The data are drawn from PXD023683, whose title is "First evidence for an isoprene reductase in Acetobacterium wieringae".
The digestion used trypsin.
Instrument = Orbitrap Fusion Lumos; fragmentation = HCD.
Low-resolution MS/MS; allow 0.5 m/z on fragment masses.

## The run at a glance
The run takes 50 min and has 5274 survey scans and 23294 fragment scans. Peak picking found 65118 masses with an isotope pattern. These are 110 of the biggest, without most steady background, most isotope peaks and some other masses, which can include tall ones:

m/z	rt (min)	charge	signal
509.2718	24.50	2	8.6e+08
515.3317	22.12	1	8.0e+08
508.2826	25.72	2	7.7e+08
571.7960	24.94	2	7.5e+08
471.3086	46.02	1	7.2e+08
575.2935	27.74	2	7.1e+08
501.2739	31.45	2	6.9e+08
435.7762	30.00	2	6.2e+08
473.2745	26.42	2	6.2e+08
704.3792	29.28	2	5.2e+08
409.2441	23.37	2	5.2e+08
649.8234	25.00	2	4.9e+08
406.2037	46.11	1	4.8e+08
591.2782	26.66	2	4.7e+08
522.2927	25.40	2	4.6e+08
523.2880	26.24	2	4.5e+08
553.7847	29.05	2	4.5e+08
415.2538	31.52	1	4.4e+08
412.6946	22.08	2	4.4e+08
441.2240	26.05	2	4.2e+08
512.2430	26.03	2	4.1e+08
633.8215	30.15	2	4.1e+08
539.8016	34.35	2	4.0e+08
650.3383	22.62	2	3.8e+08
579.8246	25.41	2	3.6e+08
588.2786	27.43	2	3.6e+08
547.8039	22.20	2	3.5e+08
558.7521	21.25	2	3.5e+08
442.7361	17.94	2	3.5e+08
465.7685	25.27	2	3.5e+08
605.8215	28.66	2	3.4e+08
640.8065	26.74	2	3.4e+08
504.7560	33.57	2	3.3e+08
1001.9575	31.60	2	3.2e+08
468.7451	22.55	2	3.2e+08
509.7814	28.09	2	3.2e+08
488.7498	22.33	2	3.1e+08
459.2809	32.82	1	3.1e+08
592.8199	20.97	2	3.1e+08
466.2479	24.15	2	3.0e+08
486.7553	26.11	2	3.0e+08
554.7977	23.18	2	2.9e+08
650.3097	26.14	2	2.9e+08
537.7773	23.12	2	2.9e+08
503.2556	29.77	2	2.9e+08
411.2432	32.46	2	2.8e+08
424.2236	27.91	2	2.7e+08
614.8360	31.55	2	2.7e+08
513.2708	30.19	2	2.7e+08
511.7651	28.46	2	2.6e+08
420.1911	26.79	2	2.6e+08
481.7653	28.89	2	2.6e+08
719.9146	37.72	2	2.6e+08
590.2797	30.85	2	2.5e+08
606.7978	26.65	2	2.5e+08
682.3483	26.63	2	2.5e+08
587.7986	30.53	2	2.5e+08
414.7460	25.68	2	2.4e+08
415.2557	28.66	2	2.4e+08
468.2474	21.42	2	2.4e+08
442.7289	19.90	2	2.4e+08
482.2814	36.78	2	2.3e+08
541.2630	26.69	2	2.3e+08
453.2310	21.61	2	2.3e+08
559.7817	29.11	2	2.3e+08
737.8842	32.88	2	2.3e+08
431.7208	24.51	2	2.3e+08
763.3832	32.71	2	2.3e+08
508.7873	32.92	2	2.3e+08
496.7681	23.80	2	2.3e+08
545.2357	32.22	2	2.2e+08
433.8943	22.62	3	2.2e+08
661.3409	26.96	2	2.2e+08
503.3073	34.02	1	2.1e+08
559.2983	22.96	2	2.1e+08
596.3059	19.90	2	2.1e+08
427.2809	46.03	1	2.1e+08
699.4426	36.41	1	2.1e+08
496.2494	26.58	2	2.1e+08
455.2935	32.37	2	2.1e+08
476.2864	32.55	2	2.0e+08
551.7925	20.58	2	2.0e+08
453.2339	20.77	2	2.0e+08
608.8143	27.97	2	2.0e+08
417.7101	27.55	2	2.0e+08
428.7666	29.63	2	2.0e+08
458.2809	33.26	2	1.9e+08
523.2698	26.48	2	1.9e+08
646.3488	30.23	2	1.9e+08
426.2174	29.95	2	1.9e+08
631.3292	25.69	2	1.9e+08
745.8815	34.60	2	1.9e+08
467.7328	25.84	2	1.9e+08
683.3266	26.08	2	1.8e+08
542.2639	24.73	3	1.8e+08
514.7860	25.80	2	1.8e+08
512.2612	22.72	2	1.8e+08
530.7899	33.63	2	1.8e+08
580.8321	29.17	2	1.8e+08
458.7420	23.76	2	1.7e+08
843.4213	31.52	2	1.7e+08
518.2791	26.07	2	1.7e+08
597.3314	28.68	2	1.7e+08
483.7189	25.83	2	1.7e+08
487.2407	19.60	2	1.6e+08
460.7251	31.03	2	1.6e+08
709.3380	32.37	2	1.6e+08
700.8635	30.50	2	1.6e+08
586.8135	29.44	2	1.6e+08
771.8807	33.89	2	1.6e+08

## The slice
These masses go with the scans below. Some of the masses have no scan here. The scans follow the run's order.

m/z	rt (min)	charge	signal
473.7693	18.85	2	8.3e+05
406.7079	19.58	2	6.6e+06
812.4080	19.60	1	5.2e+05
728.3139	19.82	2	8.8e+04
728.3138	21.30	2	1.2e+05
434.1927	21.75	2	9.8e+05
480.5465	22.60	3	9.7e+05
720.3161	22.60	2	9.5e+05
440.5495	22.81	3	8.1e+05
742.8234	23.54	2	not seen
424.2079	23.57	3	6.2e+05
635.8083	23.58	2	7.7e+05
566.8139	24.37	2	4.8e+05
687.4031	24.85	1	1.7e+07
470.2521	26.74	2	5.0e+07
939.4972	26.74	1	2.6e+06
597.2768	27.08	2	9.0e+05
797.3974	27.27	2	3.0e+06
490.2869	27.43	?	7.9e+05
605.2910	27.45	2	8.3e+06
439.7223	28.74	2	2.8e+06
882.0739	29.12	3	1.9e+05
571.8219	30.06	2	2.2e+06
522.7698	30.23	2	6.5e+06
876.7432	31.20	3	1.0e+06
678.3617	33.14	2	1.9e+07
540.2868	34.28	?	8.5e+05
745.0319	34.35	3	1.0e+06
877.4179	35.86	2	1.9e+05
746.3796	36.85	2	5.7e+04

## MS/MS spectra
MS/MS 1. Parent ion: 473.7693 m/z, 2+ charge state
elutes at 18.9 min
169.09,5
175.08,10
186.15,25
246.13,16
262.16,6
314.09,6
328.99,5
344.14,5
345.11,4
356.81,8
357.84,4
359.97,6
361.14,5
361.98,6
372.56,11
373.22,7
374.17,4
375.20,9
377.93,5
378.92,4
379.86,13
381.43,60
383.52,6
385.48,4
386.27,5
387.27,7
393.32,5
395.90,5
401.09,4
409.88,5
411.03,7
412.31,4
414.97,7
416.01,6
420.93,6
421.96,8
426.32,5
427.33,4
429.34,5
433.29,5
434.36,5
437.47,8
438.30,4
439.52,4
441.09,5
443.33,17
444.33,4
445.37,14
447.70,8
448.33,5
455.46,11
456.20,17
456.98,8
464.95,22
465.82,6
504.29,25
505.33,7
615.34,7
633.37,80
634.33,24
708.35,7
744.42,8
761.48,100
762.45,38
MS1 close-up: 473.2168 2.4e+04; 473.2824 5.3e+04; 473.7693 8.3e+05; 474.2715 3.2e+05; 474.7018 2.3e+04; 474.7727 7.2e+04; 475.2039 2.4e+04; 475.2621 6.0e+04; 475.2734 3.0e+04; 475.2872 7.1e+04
Fragment assignments: 175.08 is y1 +R; 262.16 is y2 +S; 375.20 is y3 +L; 504.29 is y4 +E; 633.37 is y5 +E; 761.48 is y6 +K; 381.43 is y6++; 445.37 is y7++ +K; 186.15 is b2 +GK; 443.33 is b4 +KE; 615.34 is y5-H2O; 169.09 is b2-NH3; 426.32 is b4-NH3; 464.95 is precursor-H2O++; 444.33 is b4 isotope; 505.33 is y4 isotope; 634.33 is y5 isotope; 762.45 is y6 isotope
Putative IDs: {"GKKEELSR": "99%"}

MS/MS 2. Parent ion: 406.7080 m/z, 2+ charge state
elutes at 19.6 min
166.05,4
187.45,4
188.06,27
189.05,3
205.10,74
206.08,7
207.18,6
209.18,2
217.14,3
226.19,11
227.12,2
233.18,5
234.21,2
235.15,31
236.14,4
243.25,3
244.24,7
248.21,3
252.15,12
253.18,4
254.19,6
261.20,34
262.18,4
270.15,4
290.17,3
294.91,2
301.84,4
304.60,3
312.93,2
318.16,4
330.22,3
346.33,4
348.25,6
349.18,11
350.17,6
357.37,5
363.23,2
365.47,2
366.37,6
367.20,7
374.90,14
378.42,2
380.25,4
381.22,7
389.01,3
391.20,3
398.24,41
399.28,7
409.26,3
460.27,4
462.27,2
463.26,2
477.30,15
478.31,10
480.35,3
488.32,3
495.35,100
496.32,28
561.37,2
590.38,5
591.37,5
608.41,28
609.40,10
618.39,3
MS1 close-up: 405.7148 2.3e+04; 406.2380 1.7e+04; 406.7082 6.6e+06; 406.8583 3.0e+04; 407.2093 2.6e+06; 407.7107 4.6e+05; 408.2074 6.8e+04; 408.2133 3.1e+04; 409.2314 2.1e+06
Fragment assignments: 261.20 is y2 +NK; 495.35 is y4 +PH; 608.41 is y5 +I; 205.10 is b2 +GM[+15.9949]; 318.16 is b3 +I; 380.25 is y3-H2O; 381.22 is y3-NH3; 477.30 is y4-H2O; 188.06 is b2-NH3; 290.17 is a3; 496.32 is y4 isotope; 609.40 is y5 isotope
Putative IDs: {"GM[+15.9949]IPHNK": "99%"}

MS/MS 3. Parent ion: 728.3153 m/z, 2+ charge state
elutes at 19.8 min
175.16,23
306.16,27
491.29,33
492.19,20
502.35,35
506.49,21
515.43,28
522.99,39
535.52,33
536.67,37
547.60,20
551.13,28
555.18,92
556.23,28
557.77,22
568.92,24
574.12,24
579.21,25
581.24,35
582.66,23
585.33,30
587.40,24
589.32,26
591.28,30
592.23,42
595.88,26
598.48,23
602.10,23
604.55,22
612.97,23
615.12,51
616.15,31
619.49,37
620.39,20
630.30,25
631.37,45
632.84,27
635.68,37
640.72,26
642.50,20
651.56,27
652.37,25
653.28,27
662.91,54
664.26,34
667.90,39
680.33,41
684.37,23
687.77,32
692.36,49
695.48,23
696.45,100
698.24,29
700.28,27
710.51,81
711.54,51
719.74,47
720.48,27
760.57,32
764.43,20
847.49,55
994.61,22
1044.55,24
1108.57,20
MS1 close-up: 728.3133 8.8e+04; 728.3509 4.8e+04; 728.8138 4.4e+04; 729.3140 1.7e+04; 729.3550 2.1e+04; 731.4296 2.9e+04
Fragment assignments: 175.16 is y1 +R; 502.35 is y4 +AQK; 631.37 is y5 +E; 760.57 is y6 +E; 847.49 is y7 +S; 994.61 is y8 +M[+15.9949]; 1108.57 is y9 +N; 619.49 is y10++ +E; 662.91 is y11++ +S; 591.28 is b5-H2O; 592.23 is b5-NH3; 581.24 is a5; 719.74 is precursor-H2O++
Putative IDs: {"MSENM[+15.9949]SEEAQKR": "99%"}

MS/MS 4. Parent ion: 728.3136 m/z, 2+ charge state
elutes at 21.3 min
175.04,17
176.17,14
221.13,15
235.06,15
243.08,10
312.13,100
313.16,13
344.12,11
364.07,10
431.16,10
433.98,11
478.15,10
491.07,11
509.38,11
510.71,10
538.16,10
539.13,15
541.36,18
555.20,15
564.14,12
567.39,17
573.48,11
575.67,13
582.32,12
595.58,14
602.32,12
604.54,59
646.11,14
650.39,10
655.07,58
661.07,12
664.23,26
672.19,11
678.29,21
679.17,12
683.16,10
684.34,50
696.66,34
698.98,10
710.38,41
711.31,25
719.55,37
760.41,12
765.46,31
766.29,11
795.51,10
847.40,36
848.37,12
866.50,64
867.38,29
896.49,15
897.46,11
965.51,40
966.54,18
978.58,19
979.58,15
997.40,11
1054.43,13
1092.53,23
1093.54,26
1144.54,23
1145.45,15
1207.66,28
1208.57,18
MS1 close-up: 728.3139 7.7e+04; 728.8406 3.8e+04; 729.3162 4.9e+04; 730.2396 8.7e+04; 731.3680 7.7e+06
The same precursor as scan 3. A modification may sit on another residue here, which would move the fragments between the two sites. Recurring here: that scan's y1, y6 and y7.
Fragment assignments: 175.04 is y1 +R; 431.16 is y3 +QK; 760.41 is y6 +EEA; 847.40 is y7 +S; 978.58 is y8 +M; 1092.53 is y9 +N; 655.07 is y11++ +SE; 235.06 is b2 +M[+15.9949]S; 364.07 is b3 +E; 478.15 is b4 +N; 678.29 is b6-H2O; 719.55 is precursor-H2O++; 679.17 is b6-H2O isotope; 848.37 is y7 isotope; 979.58 is y8 isotope
Putative IDs: {"M[+15.9949]SENMSEEAQKR": "99%"}

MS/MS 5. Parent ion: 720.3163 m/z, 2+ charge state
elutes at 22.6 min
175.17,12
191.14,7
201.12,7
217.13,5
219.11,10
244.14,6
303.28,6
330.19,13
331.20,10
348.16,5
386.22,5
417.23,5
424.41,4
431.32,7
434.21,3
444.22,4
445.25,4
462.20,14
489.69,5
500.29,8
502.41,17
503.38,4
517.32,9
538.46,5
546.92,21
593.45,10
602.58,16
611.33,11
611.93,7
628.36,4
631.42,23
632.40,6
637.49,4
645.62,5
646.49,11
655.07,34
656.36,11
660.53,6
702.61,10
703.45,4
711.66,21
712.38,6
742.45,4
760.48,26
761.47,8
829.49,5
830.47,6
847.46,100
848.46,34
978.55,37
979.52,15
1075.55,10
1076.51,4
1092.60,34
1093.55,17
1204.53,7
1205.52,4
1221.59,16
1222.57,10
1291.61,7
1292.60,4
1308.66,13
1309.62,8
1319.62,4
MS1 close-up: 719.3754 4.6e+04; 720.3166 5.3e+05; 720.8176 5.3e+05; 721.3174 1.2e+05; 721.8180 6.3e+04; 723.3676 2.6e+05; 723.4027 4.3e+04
Relative to scan 4, the neutral mass is about 15.99 Da lighter. The peaks in common include scan 4's y1, y3, y6, y7, y8, y9 and y11++. Shifted by that mass: that scan's b2 to 219.11, b3 to 348.16, b4 to 462.20.
Fragment assignments: 175.17 is y1 +R; 303.28 is y2 +K; 431.32 is y3 +Q; 502.41 is y4 +A; 631.42 is y5 +E; 760.48 is y6 +E; 847.46 is y7 +S; 424.41 is y7++; 978.55 is y8 +M; 1092.60 is y9 +N; 546.92 is y9++; 1221.59 is y10 +E; 611.33 is y10++; 1308.66 is y11 +S; 655.07 is y11++; 219.11 is b2 +MS; 348.16 is b3 +E; 462.20 is b4 +N; 593.45 is b5 +M; 742.45 is y6-H2O; 829.49 is y7-H2O; 830.47 is y7-NH3; 1075.55 is y9-NH3; 1204.53 is y10-NH3; 602.58 is y10-H2O++; 1291.61 is y11-NH3; 201.12 is b2-H2O; 330.19 is b3-H2O; 444.22 is b4-H2O; 191.14 is a2; 434.21 is a4; 711.66 is precursor-H2O++; 503.38 is y4 isotope; 632.40 is y5 isotope; 761.47 is y6 isotope; 848.46 is y7 isotope; 979.52 is y8 isotope; 1076.51 is y9-NH3 isotope; 1093.55 is y9 isotope; 1205.52 is y10-NH3 isotope; 1222.57 is y10 isotope; 1292.60 is y11-NH3 isotope; 1309.62 is y11 isotope
Putative IDs: {"MSENMSEEAQKR": "99%"}

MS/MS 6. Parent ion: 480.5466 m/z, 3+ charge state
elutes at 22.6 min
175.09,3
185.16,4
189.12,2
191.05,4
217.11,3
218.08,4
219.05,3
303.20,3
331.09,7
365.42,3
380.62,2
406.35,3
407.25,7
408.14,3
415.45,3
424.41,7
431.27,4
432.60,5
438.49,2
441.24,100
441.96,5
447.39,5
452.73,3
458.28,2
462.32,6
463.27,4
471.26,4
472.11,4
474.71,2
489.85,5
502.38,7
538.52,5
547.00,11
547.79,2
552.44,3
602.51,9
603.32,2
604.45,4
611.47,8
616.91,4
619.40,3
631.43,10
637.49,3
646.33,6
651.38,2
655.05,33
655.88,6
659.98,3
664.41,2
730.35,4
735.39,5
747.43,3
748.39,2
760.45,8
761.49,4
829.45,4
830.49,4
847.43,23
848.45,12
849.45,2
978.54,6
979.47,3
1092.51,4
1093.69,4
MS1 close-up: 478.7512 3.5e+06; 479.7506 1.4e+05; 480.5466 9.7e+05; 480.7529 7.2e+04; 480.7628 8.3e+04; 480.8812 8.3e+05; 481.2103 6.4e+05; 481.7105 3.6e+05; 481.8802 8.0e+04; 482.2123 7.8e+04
Same neutral mass as scan 5, at another charge and at about the same time. Shared peaks include that scan's y6, y7, y7++, y8, y9, y9++, y10++ and y11++.
Fragment assignments: 175.09 is y1 +R; 303.20 is y2 +K; 431.27 is y3 +Q; 502.38 is y4 +A; 631.43 is y5 +E; 760.45 is y6 +E; 847.43 is y7 +S; 424.41 is y7++; 978.54 is y8 +M; 489.85 is y8++; 1092.51 is y9 +N; 547.00 is y9++; 611.47 is y10++ +E; 655.05 is y11++ +S; 462.32 is b4; 602.51 is y10-H2O++; 761.49 is y6 isotope; 848.45 is y7 isotope; 979.47 is y8 isotope
Putative IDs: {"MSENMSEEAQKR": "99%"}

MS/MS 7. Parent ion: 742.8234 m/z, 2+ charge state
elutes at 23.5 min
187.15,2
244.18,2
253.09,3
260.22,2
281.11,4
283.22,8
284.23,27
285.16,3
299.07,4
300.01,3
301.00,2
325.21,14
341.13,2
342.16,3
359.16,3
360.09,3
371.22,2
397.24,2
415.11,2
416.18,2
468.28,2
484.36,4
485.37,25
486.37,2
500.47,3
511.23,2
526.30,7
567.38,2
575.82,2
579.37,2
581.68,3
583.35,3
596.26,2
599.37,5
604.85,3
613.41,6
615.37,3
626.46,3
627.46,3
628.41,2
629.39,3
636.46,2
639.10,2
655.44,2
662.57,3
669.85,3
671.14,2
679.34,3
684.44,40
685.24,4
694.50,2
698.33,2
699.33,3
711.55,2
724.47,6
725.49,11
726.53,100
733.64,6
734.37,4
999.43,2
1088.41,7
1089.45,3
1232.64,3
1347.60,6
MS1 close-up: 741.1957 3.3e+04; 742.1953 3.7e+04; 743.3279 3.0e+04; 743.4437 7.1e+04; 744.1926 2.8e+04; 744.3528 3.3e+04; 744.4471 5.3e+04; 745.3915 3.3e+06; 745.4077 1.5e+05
Fragment assignments: 260.22 is y2 +LK; 397.24 is y3 +H; 468.28 is y4 +A; 583.35 is y5 +D; 1232.64 is y11; 1347.60 is y12 +N[+0.9840]; 253.09 is b2 +HN[+0.9840]; 1088.41 is b10; 636.46 is y6-H2O; 699.33 is b6-H2O; 999.43 is b9-H2O; 1089.45 is b10 isotope
Putative IDs: {"HN[+0.9840]GYEDNADAHLK": "90%"}

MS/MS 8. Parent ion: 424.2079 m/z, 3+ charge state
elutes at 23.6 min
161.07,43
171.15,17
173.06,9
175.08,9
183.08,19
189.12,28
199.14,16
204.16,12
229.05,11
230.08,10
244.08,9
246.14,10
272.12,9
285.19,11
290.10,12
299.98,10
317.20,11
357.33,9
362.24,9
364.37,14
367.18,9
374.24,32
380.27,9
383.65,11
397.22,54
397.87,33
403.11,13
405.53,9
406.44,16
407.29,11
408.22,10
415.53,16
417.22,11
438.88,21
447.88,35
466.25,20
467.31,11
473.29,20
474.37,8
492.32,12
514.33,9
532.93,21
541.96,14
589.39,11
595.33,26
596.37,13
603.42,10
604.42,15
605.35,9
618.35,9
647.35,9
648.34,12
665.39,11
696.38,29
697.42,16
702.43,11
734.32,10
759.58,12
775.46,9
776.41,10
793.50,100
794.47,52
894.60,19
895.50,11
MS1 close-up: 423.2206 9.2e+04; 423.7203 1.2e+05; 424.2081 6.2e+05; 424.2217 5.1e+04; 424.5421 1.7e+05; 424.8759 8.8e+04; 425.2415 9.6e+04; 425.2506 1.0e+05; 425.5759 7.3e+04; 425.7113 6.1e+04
Fragment assignments: 466.25 is y3 +YRK; 595.33 is y4 +E; 696.38 is y5 +T; 793.50 is y6 +P; 397.22 is y6++; 447.88 is y7++ +T; 541.96 is y9++ +GM; 189.12 is b2 +ST; 246.14 is b3 +G; 403.11 is b8++; 285.19 is y2-H2O; 161.07 is a2; 596.37 is y4 isotope; 697.42 is y5 isotope; 794.47 is y6 isotope
Putative IDs: {"STGMTPTEYRK": "99%"}

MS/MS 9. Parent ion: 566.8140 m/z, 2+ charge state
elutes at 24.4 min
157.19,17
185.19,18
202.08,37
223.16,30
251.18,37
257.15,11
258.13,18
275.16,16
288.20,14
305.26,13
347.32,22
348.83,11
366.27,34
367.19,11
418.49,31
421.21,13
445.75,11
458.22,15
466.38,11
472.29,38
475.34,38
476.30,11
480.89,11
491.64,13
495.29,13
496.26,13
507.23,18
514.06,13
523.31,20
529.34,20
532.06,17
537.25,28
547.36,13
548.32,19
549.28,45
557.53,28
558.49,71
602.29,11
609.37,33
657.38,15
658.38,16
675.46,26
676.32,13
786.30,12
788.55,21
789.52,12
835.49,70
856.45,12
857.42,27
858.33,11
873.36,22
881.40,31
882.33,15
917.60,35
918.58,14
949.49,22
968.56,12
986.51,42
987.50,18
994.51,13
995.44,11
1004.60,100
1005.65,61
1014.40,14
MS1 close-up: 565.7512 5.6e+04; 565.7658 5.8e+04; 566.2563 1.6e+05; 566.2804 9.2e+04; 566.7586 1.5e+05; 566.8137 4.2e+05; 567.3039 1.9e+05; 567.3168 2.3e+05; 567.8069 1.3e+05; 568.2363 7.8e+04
Fragment assignments: 347.32 is y3 +SLK; 547.36 is y5 +AE; 675.46 is y6 +Q; 788.55 is y7 +I; 917.60 is y8 +E; 1004.60 is y9 +S; 657.38 is b6; 986.51 is b9 +ESL; 529.34 is y5-H2O; 658.38 is y6-NH3; 856.45 is b8-NH3; 968.56 is b9-H2O; 676.32 is y6 isotope; 789.52 is y7 isotope; 918.58 is y8 isotope; 987.50 is b9 isotope; 1005.65 is y9 isotope
Putative IDs: {"KSEIQAESLK": "99%"}

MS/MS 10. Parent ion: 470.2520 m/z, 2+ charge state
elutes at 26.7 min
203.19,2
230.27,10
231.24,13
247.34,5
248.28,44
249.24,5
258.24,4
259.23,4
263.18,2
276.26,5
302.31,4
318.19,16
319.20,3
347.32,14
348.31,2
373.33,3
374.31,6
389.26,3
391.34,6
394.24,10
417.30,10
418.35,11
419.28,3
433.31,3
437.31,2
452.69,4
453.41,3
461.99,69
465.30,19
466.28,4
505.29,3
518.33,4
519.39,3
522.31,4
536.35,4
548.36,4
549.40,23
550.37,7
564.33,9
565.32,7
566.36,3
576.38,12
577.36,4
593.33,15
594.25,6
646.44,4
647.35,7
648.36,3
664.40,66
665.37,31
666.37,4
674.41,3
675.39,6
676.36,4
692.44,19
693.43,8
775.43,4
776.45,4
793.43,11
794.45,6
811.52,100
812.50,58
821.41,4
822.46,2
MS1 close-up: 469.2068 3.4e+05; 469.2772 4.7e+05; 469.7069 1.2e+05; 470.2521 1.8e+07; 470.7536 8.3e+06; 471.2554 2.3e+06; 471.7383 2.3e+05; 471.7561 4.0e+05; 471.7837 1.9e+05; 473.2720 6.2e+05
Fragment assignments: 347.32 is y3 +VTK; 418.35 is y4 +A; 549.40 is y5 +M; 664.40 is y6 +D; 811.52 is y7 +F; 276.26 is b2 +KF; 391.34 is b3 +D; 522.31 is b4 +M; 593.33 is b5 +A; 692.44 is b6 +V; 793.43 is b7 +T; 230.27 is y2-H2O; 231.24 is y2-NH3; 646.44 is y6-H2O; 647.35 is y6-NH3; 258.24 is b2-H2O; 259.23 is b2-NH3; 373.33 is b3-H2O; 374.31 is b3-NH3; 505.29 is b4-NH3; 576.38 is b5-NH3; 674.41 is b6-H2O; 675.39 is b6-NH3; 775.43 is b7-H2O; 248.28 is y2 or a2; 419.28 is y4 isotope; 550.37 is y5 isotope; 577.36 is b5-NH3 isotope; 594.25 is b5 isotope; 648.36 is y6-NH3 isotope; 665.37 is y6 isotope; 693.43 is b6 isotope; 812.50 is y7 isotope
Putative IDs: {"KFDMAVTK": "99%"}

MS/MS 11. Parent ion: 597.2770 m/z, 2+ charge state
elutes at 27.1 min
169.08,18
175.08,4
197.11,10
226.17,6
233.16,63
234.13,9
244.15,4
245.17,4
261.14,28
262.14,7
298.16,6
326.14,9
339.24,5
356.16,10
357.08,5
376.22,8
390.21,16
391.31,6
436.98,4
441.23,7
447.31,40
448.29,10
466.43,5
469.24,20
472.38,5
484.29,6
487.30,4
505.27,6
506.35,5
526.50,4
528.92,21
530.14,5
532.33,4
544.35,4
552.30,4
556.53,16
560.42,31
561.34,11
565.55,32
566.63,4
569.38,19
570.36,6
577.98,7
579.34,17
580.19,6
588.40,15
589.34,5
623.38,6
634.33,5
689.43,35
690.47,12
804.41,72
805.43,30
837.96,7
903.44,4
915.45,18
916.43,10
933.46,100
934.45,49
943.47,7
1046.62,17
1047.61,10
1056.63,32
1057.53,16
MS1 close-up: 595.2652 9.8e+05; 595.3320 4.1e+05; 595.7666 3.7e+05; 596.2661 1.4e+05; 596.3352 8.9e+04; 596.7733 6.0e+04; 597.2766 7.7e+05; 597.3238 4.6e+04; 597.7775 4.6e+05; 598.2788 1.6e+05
Fragment assignments: 175.08 is y1 +R; 376.22 is y3 +NS; 447.31 is y4 +A; 560.42 is y5 +I; 689.43 is y6 +E; 804.41 is y7 +D; 933.46 is y8 +E; 1046.62 is y9 +L; 261.14 is b2 +M[+15.9949]L; 390.21 is b3 +E; 505.27 is b4 +D; 634.33 is b5 +E; 245.17 is y2-NH3; 487.30 is b4-H2O; 233.16 is a2; 915.45 is b8-NH3 or y8-H2O; 588.40 is precursor-H2O++; 448.29 is y4 isotope; 561.34 is y5 isotope; 690.47 is y6 isotope; 805.43 is y7 isotope; 934.45 is y8 isotope; 1047.61 is y9 isotope
Putative IDs: {"M[+15.9949]LEDEIANSR": "99%"}

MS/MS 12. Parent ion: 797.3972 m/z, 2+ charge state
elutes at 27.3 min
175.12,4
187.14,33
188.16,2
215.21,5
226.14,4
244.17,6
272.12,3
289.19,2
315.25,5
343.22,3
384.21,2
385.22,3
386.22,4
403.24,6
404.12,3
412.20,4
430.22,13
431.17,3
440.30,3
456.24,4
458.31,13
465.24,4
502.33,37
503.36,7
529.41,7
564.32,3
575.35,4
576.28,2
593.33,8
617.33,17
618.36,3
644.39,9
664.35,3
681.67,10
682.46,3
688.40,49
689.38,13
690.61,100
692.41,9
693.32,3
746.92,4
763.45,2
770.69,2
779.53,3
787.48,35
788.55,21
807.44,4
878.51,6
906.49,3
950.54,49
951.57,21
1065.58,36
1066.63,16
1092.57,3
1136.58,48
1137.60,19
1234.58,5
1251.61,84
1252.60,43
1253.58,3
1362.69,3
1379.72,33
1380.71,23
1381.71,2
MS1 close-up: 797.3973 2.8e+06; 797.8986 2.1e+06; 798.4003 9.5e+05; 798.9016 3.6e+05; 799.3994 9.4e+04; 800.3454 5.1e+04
Fragment assignments: 175.12 is y1 +R; 289.19 is y2 +N; 403.24 is y3 +N; 502.33 is y4 +V; 617.33 is y5 +D; 688.40 is y6 +A; 787.48 is y7 +V; 950.54 is y8 +Y; 1065.58 is y9 +D; 1136.58 is y10 +A; 1251.61 is y11 +D; 1379.72 is y12 +K; 690.61 is y12++; 746.92 is y13++ +I; 215.21 is b2 +TI; 343.22 is b3 +K; 458.31 is b4 +D; 529.41 is b5 +A; 644.39 is b6 +D; 807.44 is b7 +Y; 906.49 is b8 +V; 1092.57 is b10 +AD; 272.12 is y2-NH3; 386.22 is y3-NH3; 1234.58 is y11-NH3; 1362.69 is y12-NH3; 681.67 is y12-H2O++; 440.30 is b4-H2O; 187.14 is a2; 315.25 is a3; 430.22 is a4; 779.53 is a7; 878.51 is a8; 503.36 is y4 isotope; 618.36 is y5 isotope; 689.38 is y6 isotope; 951.57 is y8 isotope; 1066.63 is y9 isotope; 1137.60 is y10 isotope; 1252.60 is y11 isotope; 1380.71 is y12 isotope
Putative IDs: {"TIKDADYVADVNNR": "99%"}

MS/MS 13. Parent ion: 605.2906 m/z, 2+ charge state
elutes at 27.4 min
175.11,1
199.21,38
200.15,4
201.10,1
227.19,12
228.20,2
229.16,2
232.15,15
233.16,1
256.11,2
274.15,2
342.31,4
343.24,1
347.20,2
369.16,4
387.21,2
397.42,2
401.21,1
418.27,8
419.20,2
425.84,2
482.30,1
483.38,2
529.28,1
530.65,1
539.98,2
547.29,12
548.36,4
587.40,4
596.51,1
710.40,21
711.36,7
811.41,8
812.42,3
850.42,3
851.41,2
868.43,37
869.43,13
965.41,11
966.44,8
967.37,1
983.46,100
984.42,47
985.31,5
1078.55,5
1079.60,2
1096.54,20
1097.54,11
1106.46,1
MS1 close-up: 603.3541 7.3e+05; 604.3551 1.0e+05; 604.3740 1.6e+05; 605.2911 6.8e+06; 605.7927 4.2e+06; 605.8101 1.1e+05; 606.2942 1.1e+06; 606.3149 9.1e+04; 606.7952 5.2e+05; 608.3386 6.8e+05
Fragment assignments: 232.15 is y2 +GR; 347.20 is y3 +D; 418.27 is y4 +A; 547.29 is y5 +E; 274.15 is y5++; 710.40 is y6 +Y; 811.41 is y7 +T; 868.43 is y8 +G; 983.46 is y9 +D; 1096.54 is y10 +L; 227.19 is b2 +IL; 342.31 is b3 +D; 850.42 is y8-H2O; 965.41 is y9-H2O; 1078.55 is y10-H2O; 539.98 is y10-H2O++; 482.30 is b5-H2O; 199.21 is a2; 419.20 is y4 isotope; 548.36 is y5 isotope; 711.36 is y6 isotope; 812.42 is y7 isotope; 869.43 is y8 isotope; 984.42 is y9 isotope; 1097.54 is y10 isotope
Putative IDs: {"ILDGTYEADGR": "99%"}

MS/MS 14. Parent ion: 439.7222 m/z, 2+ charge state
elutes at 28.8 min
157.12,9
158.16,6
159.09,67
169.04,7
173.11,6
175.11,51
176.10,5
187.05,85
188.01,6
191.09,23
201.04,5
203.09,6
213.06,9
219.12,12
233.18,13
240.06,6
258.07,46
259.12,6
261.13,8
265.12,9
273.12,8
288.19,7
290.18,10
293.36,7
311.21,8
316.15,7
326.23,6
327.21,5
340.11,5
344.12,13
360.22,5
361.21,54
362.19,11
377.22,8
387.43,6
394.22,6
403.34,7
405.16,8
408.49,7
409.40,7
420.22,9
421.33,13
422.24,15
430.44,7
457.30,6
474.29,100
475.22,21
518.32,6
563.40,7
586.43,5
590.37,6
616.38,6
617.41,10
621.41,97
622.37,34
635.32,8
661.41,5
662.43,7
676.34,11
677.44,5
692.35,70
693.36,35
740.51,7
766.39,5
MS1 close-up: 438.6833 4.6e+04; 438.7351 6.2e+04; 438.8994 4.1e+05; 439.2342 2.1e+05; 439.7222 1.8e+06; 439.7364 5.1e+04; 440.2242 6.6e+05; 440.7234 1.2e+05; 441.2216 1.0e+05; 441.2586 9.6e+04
Fragment assignments: 175.11 is y1 +R; 290.18 is y2 +D; 361.21 is y3 +A; 474.29 is y4 +I; 621.41 is y5 +F; 311.21 is y5++; 692.35 is y6 +A; 187.05 is b2 +DA; 258.07 is b3 +A; 405.16 is b4 +F; 518.32 is b5 +I; 157.12 is y1-H2O; 273.12 is y2-NH3; 344.12 is y3-NH3; 457.30 is y4-NH3; 169.04 is b2-H2O; 240.06 is b3-H2O; 159.09 is a2; 377.22 is a4; 676.34 is a7; 362.19 is y3 isotope; 475.22 is y4 isotope; 622.37 is y5 isotope; 693.36 is y6 isotope
Putative IDs: {"DAAFIADR": "99%"}

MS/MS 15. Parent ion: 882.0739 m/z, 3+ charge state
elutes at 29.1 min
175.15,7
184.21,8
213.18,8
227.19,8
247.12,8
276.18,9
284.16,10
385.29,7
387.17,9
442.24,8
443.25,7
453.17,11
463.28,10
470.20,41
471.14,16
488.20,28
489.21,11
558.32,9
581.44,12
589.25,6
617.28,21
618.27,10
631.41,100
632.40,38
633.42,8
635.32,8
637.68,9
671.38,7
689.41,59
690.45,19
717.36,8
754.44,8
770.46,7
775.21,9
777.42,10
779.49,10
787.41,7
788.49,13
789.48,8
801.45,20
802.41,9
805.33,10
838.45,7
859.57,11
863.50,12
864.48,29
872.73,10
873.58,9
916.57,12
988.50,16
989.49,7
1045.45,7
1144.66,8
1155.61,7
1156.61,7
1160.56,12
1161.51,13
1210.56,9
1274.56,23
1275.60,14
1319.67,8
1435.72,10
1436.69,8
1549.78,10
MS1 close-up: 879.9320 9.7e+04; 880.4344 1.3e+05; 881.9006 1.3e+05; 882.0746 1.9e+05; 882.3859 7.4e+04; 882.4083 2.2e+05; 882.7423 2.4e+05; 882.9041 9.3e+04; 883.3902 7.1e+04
Fragment assignments: 463.28 is y4; 689.41 is y6 +PE; 788.49 is y7 +V; 859.57 is y8 +A; 988.50 is y9 +E; 1144.66 is y11 +GV; 558.32 is b5; 754.44 is b7 +PV; 442.24 is b8++ +E; 1274.56 is b11 +M[+15.9949]ED; 779.49 is b14++ +PEG; 671.38 is y6-H2O; 637.68 is y12++ or b11++; 690.45 is y6 isotope; 789.48 is y7 isotope; 989.49 is y9 isotope; 1275.60 is b11 isotope
Putative IDs: {"LGYSHPVEM[+15.9949]EDPEGVEAVPETNTK": "98%"}

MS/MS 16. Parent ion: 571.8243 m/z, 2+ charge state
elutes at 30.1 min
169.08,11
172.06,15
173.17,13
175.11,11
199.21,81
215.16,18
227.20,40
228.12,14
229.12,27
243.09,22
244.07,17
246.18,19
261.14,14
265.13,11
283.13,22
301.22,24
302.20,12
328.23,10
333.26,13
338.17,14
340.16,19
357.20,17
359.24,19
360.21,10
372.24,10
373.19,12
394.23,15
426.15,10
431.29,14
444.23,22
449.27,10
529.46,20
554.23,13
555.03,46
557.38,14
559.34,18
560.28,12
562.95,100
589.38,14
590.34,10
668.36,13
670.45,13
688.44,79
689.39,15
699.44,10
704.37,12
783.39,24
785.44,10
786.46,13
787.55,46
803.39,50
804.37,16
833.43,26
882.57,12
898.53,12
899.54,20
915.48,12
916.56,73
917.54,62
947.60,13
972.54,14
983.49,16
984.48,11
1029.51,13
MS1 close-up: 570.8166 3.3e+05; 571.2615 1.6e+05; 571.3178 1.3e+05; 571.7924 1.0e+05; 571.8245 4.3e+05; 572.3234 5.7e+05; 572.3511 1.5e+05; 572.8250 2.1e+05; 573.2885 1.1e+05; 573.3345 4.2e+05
Fragment assignments: 261.14 is y2 +NK; 431.29 is y4 +AV; 688.44 is y7 +GAE; 803.39 is y8 +D; 916.56 is y9 +L; 1029.51 is y10 +I; 227.20 is b2 +II; 340.16 is b3 +L; 783.39 is b8; 882.57 is b9 +V; 243.09 is y2-H2O; 199.21 is a2; 562.95 is precursor-H2O++; 689.39 is y7 isotope; 804.37 is y8 isotope
Putative IDs: {"IILDGAEAVNK": "99%"}

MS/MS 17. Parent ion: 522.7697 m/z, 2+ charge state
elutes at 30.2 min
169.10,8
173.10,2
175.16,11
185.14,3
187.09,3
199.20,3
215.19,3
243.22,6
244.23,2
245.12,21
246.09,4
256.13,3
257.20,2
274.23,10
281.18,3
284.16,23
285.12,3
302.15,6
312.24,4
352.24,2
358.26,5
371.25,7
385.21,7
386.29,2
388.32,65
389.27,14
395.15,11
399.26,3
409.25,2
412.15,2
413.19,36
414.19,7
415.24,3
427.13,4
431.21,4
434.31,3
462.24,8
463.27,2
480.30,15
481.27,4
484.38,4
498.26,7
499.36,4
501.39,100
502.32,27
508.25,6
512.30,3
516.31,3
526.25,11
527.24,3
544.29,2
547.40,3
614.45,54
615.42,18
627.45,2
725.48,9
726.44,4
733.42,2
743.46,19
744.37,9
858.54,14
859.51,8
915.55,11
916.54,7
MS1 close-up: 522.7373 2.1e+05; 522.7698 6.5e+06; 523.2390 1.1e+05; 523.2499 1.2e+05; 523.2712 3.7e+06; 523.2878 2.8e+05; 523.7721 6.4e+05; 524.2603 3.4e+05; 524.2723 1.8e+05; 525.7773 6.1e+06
Fragment assignments: 175.16 is y1 +R; 274.23 is y2 +V; 388.32 is y3 +N; 501.39 is y4 +I; 614.45 is y5 +L; 743.46 is y6 +E; 858.54 is y7 +D; 915.55 is y8 +G; 187.09 is b2 +EG; 302.15 is b3 +D; 431.21 is b4 +E; 544.29 is b5 +L; 371.25 is y3-NH3; 484.38 is y4-NH3; 725.48 is y6-H2O; 169.10 is b2-H2O; 284.16 is b3-H2O; 413.19 is b4-H2O; 526.25 is b5-H2O; 516.31 is a5; 389.27 is y3 isotope; 414.19 is b4-H2O isotope; 502.32 is y4 isotope; 527.24 is b5-H2O isotope; 615.42 is y5 isotope; 744.37 is y6 isotope; 859.51 is y7 isotope; 916.54 is y8 isotope
Putative IDs: {"EGDELINVR": "99%"}

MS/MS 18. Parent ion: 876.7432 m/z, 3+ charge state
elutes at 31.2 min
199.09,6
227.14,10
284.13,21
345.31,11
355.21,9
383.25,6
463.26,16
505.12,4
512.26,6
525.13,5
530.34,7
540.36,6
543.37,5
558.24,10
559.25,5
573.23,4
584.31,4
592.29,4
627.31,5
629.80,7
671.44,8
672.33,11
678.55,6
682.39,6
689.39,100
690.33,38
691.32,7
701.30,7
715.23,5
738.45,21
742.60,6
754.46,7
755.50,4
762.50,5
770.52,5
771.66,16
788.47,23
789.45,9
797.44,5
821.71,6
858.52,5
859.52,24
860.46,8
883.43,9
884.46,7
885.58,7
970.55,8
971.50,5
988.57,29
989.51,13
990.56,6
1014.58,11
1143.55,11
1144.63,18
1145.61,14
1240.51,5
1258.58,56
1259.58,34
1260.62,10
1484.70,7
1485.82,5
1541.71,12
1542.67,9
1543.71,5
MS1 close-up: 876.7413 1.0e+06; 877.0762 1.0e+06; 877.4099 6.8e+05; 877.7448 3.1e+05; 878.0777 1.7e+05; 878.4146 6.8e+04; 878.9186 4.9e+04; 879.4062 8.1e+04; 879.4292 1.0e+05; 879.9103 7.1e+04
Relative to scan 15, this peptide measures about 15.99 Da lighter. Shared peaks include that scan's b5, b7, y4, y6, y7, y8, y9 and y11. Shifted by that mass, divided by the ion's charge: scan 15's b11 to 1258.58, b14++ to 771.66.
Fragment assignments: 463.26 is y4; 592.29 is y5 +E; 689.39 is y6 +P; 788.47 is y7 +V; 859.52 is y8 +A; 988.57 is y9 +E; 1144.63 is y11 +GV; 558.24 is b5; 754.46 is b7 +PV; 883.43 is b8 +E; 1014.58 is b9 +M; 1143.55 is b10 +E; 1258.58 is b11 +D; 629.80 is b11++; 678.55 is b12++ +P; 1484.70 is b13 +E; 1541.71 is b14 +G; 771.66 is b14++; 671.44 is y6-H2O; 672.33 is y6-NH3; 770.52 is y7-H2O; 540.36 is b5-H2O; 1240.51 is b11-H2O; 762.50 is b14-H2O++; 530.34 is a5; 345.31 is y6++ or y3-NH3; 559.25 is b5 isotope; 690.33 is y6 isotope; 789.45 is y7 isotope; 860.46 is y8 isotope; 989.51 is y9 isotope; 1145.61 is y11 isotope; 1259.58 is b11 isotope; 1542.67 is b14 isotope
Putative IDs: {"LGYSHPVEMEDPEGVEAVPETNTK": "99%"}

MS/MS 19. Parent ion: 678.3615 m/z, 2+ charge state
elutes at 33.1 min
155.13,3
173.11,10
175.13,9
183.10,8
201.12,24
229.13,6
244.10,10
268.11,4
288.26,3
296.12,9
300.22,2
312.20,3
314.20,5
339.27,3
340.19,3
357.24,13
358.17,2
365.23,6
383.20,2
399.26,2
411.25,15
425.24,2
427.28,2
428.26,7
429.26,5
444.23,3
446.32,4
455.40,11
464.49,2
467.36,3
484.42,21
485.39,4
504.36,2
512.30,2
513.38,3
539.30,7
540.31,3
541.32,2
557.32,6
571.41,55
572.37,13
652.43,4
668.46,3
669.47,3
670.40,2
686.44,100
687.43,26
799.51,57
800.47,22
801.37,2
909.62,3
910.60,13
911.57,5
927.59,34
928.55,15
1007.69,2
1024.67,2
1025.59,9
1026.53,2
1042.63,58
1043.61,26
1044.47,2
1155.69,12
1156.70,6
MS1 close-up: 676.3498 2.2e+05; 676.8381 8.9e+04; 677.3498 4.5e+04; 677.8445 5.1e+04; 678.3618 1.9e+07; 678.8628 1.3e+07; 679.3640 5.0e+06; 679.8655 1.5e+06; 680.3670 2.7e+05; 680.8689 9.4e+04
Fragment assignments: 175.13 is y1 +R; 288.26 is y2 +I; 484.42 is y4 +PV; 571.41 is y5 +S; 686.44 is y6 +D; 799.51 is y7 +I; 927.59 is y8 +Q; 1042.63 is y9 +D; 1155.69 is y10 +L; 201.12 is b2 +EA; 314.20 is b3 +L; 429.26 is b4 +D; 557.32 is b5 +Q; 670.40 is b6 +I; 467.36 is y4-NH3; 668.46 is y6-H2O; 909.62 is y8-H2O; 910.60 is y8-NH3; 455.40 is y8-H2O++; 1025.59 is y9-NH3; 183.10 is b2-H2O; 296.12 is b3-H2O; 411.25 is b4-H2O; 539.30 is b5-H2O; 652.43 is b6-H2O; 173.11 is a2; 485.39 is y4 isotope; 572.37 is y5 isotope; 687.43 is y6 isotope; 800.47 is y7 isotope; 911.57 is y8-NH3 isotope; 928.55 is y8 isotope; 1026.53 is y9-NH3 isotope; 1043.61 is y9 isotope; 1156.70 is y10 isotope
Putative IDs: {"EALDQIDSPVIR": "99%"}

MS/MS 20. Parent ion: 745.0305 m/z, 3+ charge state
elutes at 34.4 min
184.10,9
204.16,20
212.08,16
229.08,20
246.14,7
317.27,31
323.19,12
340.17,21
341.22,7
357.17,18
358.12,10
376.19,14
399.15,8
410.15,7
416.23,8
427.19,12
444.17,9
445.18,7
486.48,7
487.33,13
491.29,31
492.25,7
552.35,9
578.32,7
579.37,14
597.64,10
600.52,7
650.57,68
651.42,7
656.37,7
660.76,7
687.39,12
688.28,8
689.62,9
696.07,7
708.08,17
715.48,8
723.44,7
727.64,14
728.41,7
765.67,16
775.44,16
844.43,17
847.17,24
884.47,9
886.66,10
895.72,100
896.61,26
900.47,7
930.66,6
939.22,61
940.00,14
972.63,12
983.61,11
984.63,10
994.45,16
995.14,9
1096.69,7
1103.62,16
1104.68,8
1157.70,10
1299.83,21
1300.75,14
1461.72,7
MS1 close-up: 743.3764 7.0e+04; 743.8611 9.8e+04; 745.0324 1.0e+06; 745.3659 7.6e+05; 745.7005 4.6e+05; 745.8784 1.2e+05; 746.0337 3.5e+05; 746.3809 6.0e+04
Fragment assignments: 204.16 is y2 +GK; 317.27 is y3 +L; 487.33 is y5 +AV; 600.52 is y6 +I; 715.48 is y7 +D; 844.43 is y8 +E; 972.63 is y9 +K; 1103.62 is y10 +M; 552.35 is y10++; 1299.83 is y12 +PV; 650.57 is y12++; 708.08 is y13++ +D; 765.67 is y14++ +D; 847.17 is y15++ +Y; 895.72 is y16++ +P; 597.64 is y16+++; 939.22 is y17++ +S; 229.08 is b2 +NN; 357.17 is b3 +Q; 444.17 is b4 +S; 410.15 is b7++ +PYD; 886.66 is y16-H2O++; 212.08 is b2-NH3; 340.17 is b3-NH3; 427.19 is b4-NH3; 900.47 is b16-H2O++; 416.23 is y4 or a4; 1104.68 is y10 isotope; 1300.75 is y12 isotope
Putative IDs: {"NNQSPYDDPVMKEDIAVLGK": "99%"}

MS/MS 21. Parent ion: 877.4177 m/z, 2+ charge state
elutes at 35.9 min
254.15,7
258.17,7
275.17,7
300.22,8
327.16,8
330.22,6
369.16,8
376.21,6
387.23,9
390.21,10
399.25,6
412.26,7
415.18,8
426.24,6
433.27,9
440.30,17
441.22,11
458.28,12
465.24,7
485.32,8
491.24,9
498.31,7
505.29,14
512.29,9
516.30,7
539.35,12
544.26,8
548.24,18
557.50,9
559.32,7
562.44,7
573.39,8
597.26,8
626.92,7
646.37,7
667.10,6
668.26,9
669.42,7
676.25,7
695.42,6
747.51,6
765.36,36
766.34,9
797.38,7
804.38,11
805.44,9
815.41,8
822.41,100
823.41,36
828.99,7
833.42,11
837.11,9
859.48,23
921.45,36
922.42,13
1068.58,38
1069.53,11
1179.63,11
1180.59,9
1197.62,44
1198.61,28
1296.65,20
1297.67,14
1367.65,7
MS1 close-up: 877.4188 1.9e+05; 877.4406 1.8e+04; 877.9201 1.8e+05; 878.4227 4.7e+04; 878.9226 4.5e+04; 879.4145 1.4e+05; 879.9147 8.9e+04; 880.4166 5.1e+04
Fragment assignments: 275.17 is y2 +QK; 390.21 is y3 +D; 505.29 is y4 +D; 765.36 is y6 +PY; 822.41 is y7 +G; 921.45 is y8 +V; 1068.58 is y9 +F; 1197.62 is y10 +E; 1296.65 is y11 +V; 1367.65 is y12 +A; 387.23 is b4; 458.28 is b5 +A; 557.50 is b6 +V; 833.42 is b8 +EF; 258.17 is y2-NH3; 747.51 is y6-H2O; 804.38 is y7-H2O; 1179.63 is y10-H2O; 254.15 is b3-H2O; 369.16 is b4-H2O; 440.30 is b5-H2O; 539.35 is b6-H2O; 815.41 is b8-H2O; 668.26 is y5 or b7-H2O; 766.34 is y6 isotope; 823.41 is y7 isotope; 922.42 is y8 isotope; 1069.53 is y9 isotope; 1198.61 is y10 isotope; 1297.67 is y11 isotope
Putative IDs: {"GTLDAVEFVGPYDDQK": "99%"}

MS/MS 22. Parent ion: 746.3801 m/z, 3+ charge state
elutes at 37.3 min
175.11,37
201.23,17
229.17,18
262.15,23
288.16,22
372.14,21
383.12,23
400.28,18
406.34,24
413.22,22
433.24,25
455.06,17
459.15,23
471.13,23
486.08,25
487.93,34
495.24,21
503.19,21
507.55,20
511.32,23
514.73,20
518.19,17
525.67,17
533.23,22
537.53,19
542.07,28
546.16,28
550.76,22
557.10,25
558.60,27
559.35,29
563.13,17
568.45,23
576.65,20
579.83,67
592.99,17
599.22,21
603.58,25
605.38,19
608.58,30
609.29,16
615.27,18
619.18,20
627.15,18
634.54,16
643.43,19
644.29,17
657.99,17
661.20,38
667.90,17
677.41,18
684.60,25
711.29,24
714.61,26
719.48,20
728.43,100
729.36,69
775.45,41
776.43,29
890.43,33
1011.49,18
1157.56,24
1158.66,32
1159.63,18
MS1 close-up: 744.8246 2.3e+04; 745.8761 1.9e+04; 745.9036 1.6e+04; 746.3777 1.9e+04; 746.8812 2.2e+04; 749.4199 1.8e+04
Fragment assignments: no ion series assigned
Putative IDs: no peptide assigned

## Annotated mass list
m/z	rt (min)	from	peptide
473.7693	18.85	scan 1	GKKEELSR
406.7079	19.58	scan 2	GM[+15.9949]IPHNK
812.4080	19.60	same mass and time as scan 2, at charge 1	GM[+15.9949]IPHNK
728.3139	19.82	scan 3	MSENM[+15.9949]SEEAQKR
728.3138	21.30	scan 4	M[+15.9949]SENMSEEAQKR
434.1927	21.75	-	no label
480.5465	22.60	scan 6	MSENMSEEAQKR
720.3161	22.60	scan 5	MSENMSEEAQKR
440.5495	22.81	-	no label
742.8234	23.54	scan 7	HN[+0.9840]GYEDNADAHLK
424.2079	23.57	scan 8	STGMTPTEYRK
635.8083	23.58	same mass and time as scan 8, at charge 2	STGMTPTEYRK
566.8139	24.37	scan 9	KSEIQAESLK
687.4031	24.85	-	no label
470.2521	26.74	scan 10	KFDMAVTK
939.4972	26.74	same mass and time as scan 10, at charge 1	KFDMAVTK
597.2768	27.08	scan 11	M[+15.9949]LEDEIANSR
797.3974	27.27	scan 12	TIKDADYVADVNNR
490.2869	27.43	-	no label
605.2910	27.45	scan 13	ILDGTYEADGR
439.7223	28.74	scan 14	DAAFIADR
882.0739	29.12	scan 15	LGYSHPVEM[+15.9949]EDPEGVEAVPETNTK
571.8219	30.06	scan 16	IILDGAEAVNK
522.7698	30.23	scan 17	EGDELINVR
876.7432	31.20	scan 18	LGYSHPVEMEDPEGVEAVPETNTK
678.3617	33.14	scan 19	EALDQIDSPVIR
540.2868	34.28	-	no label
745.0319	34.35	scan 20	NNQSPYDDPVMKEDIAVLGK
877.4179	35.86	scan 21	GTLDAVEFVGPYDDQK
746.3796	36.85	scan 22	no label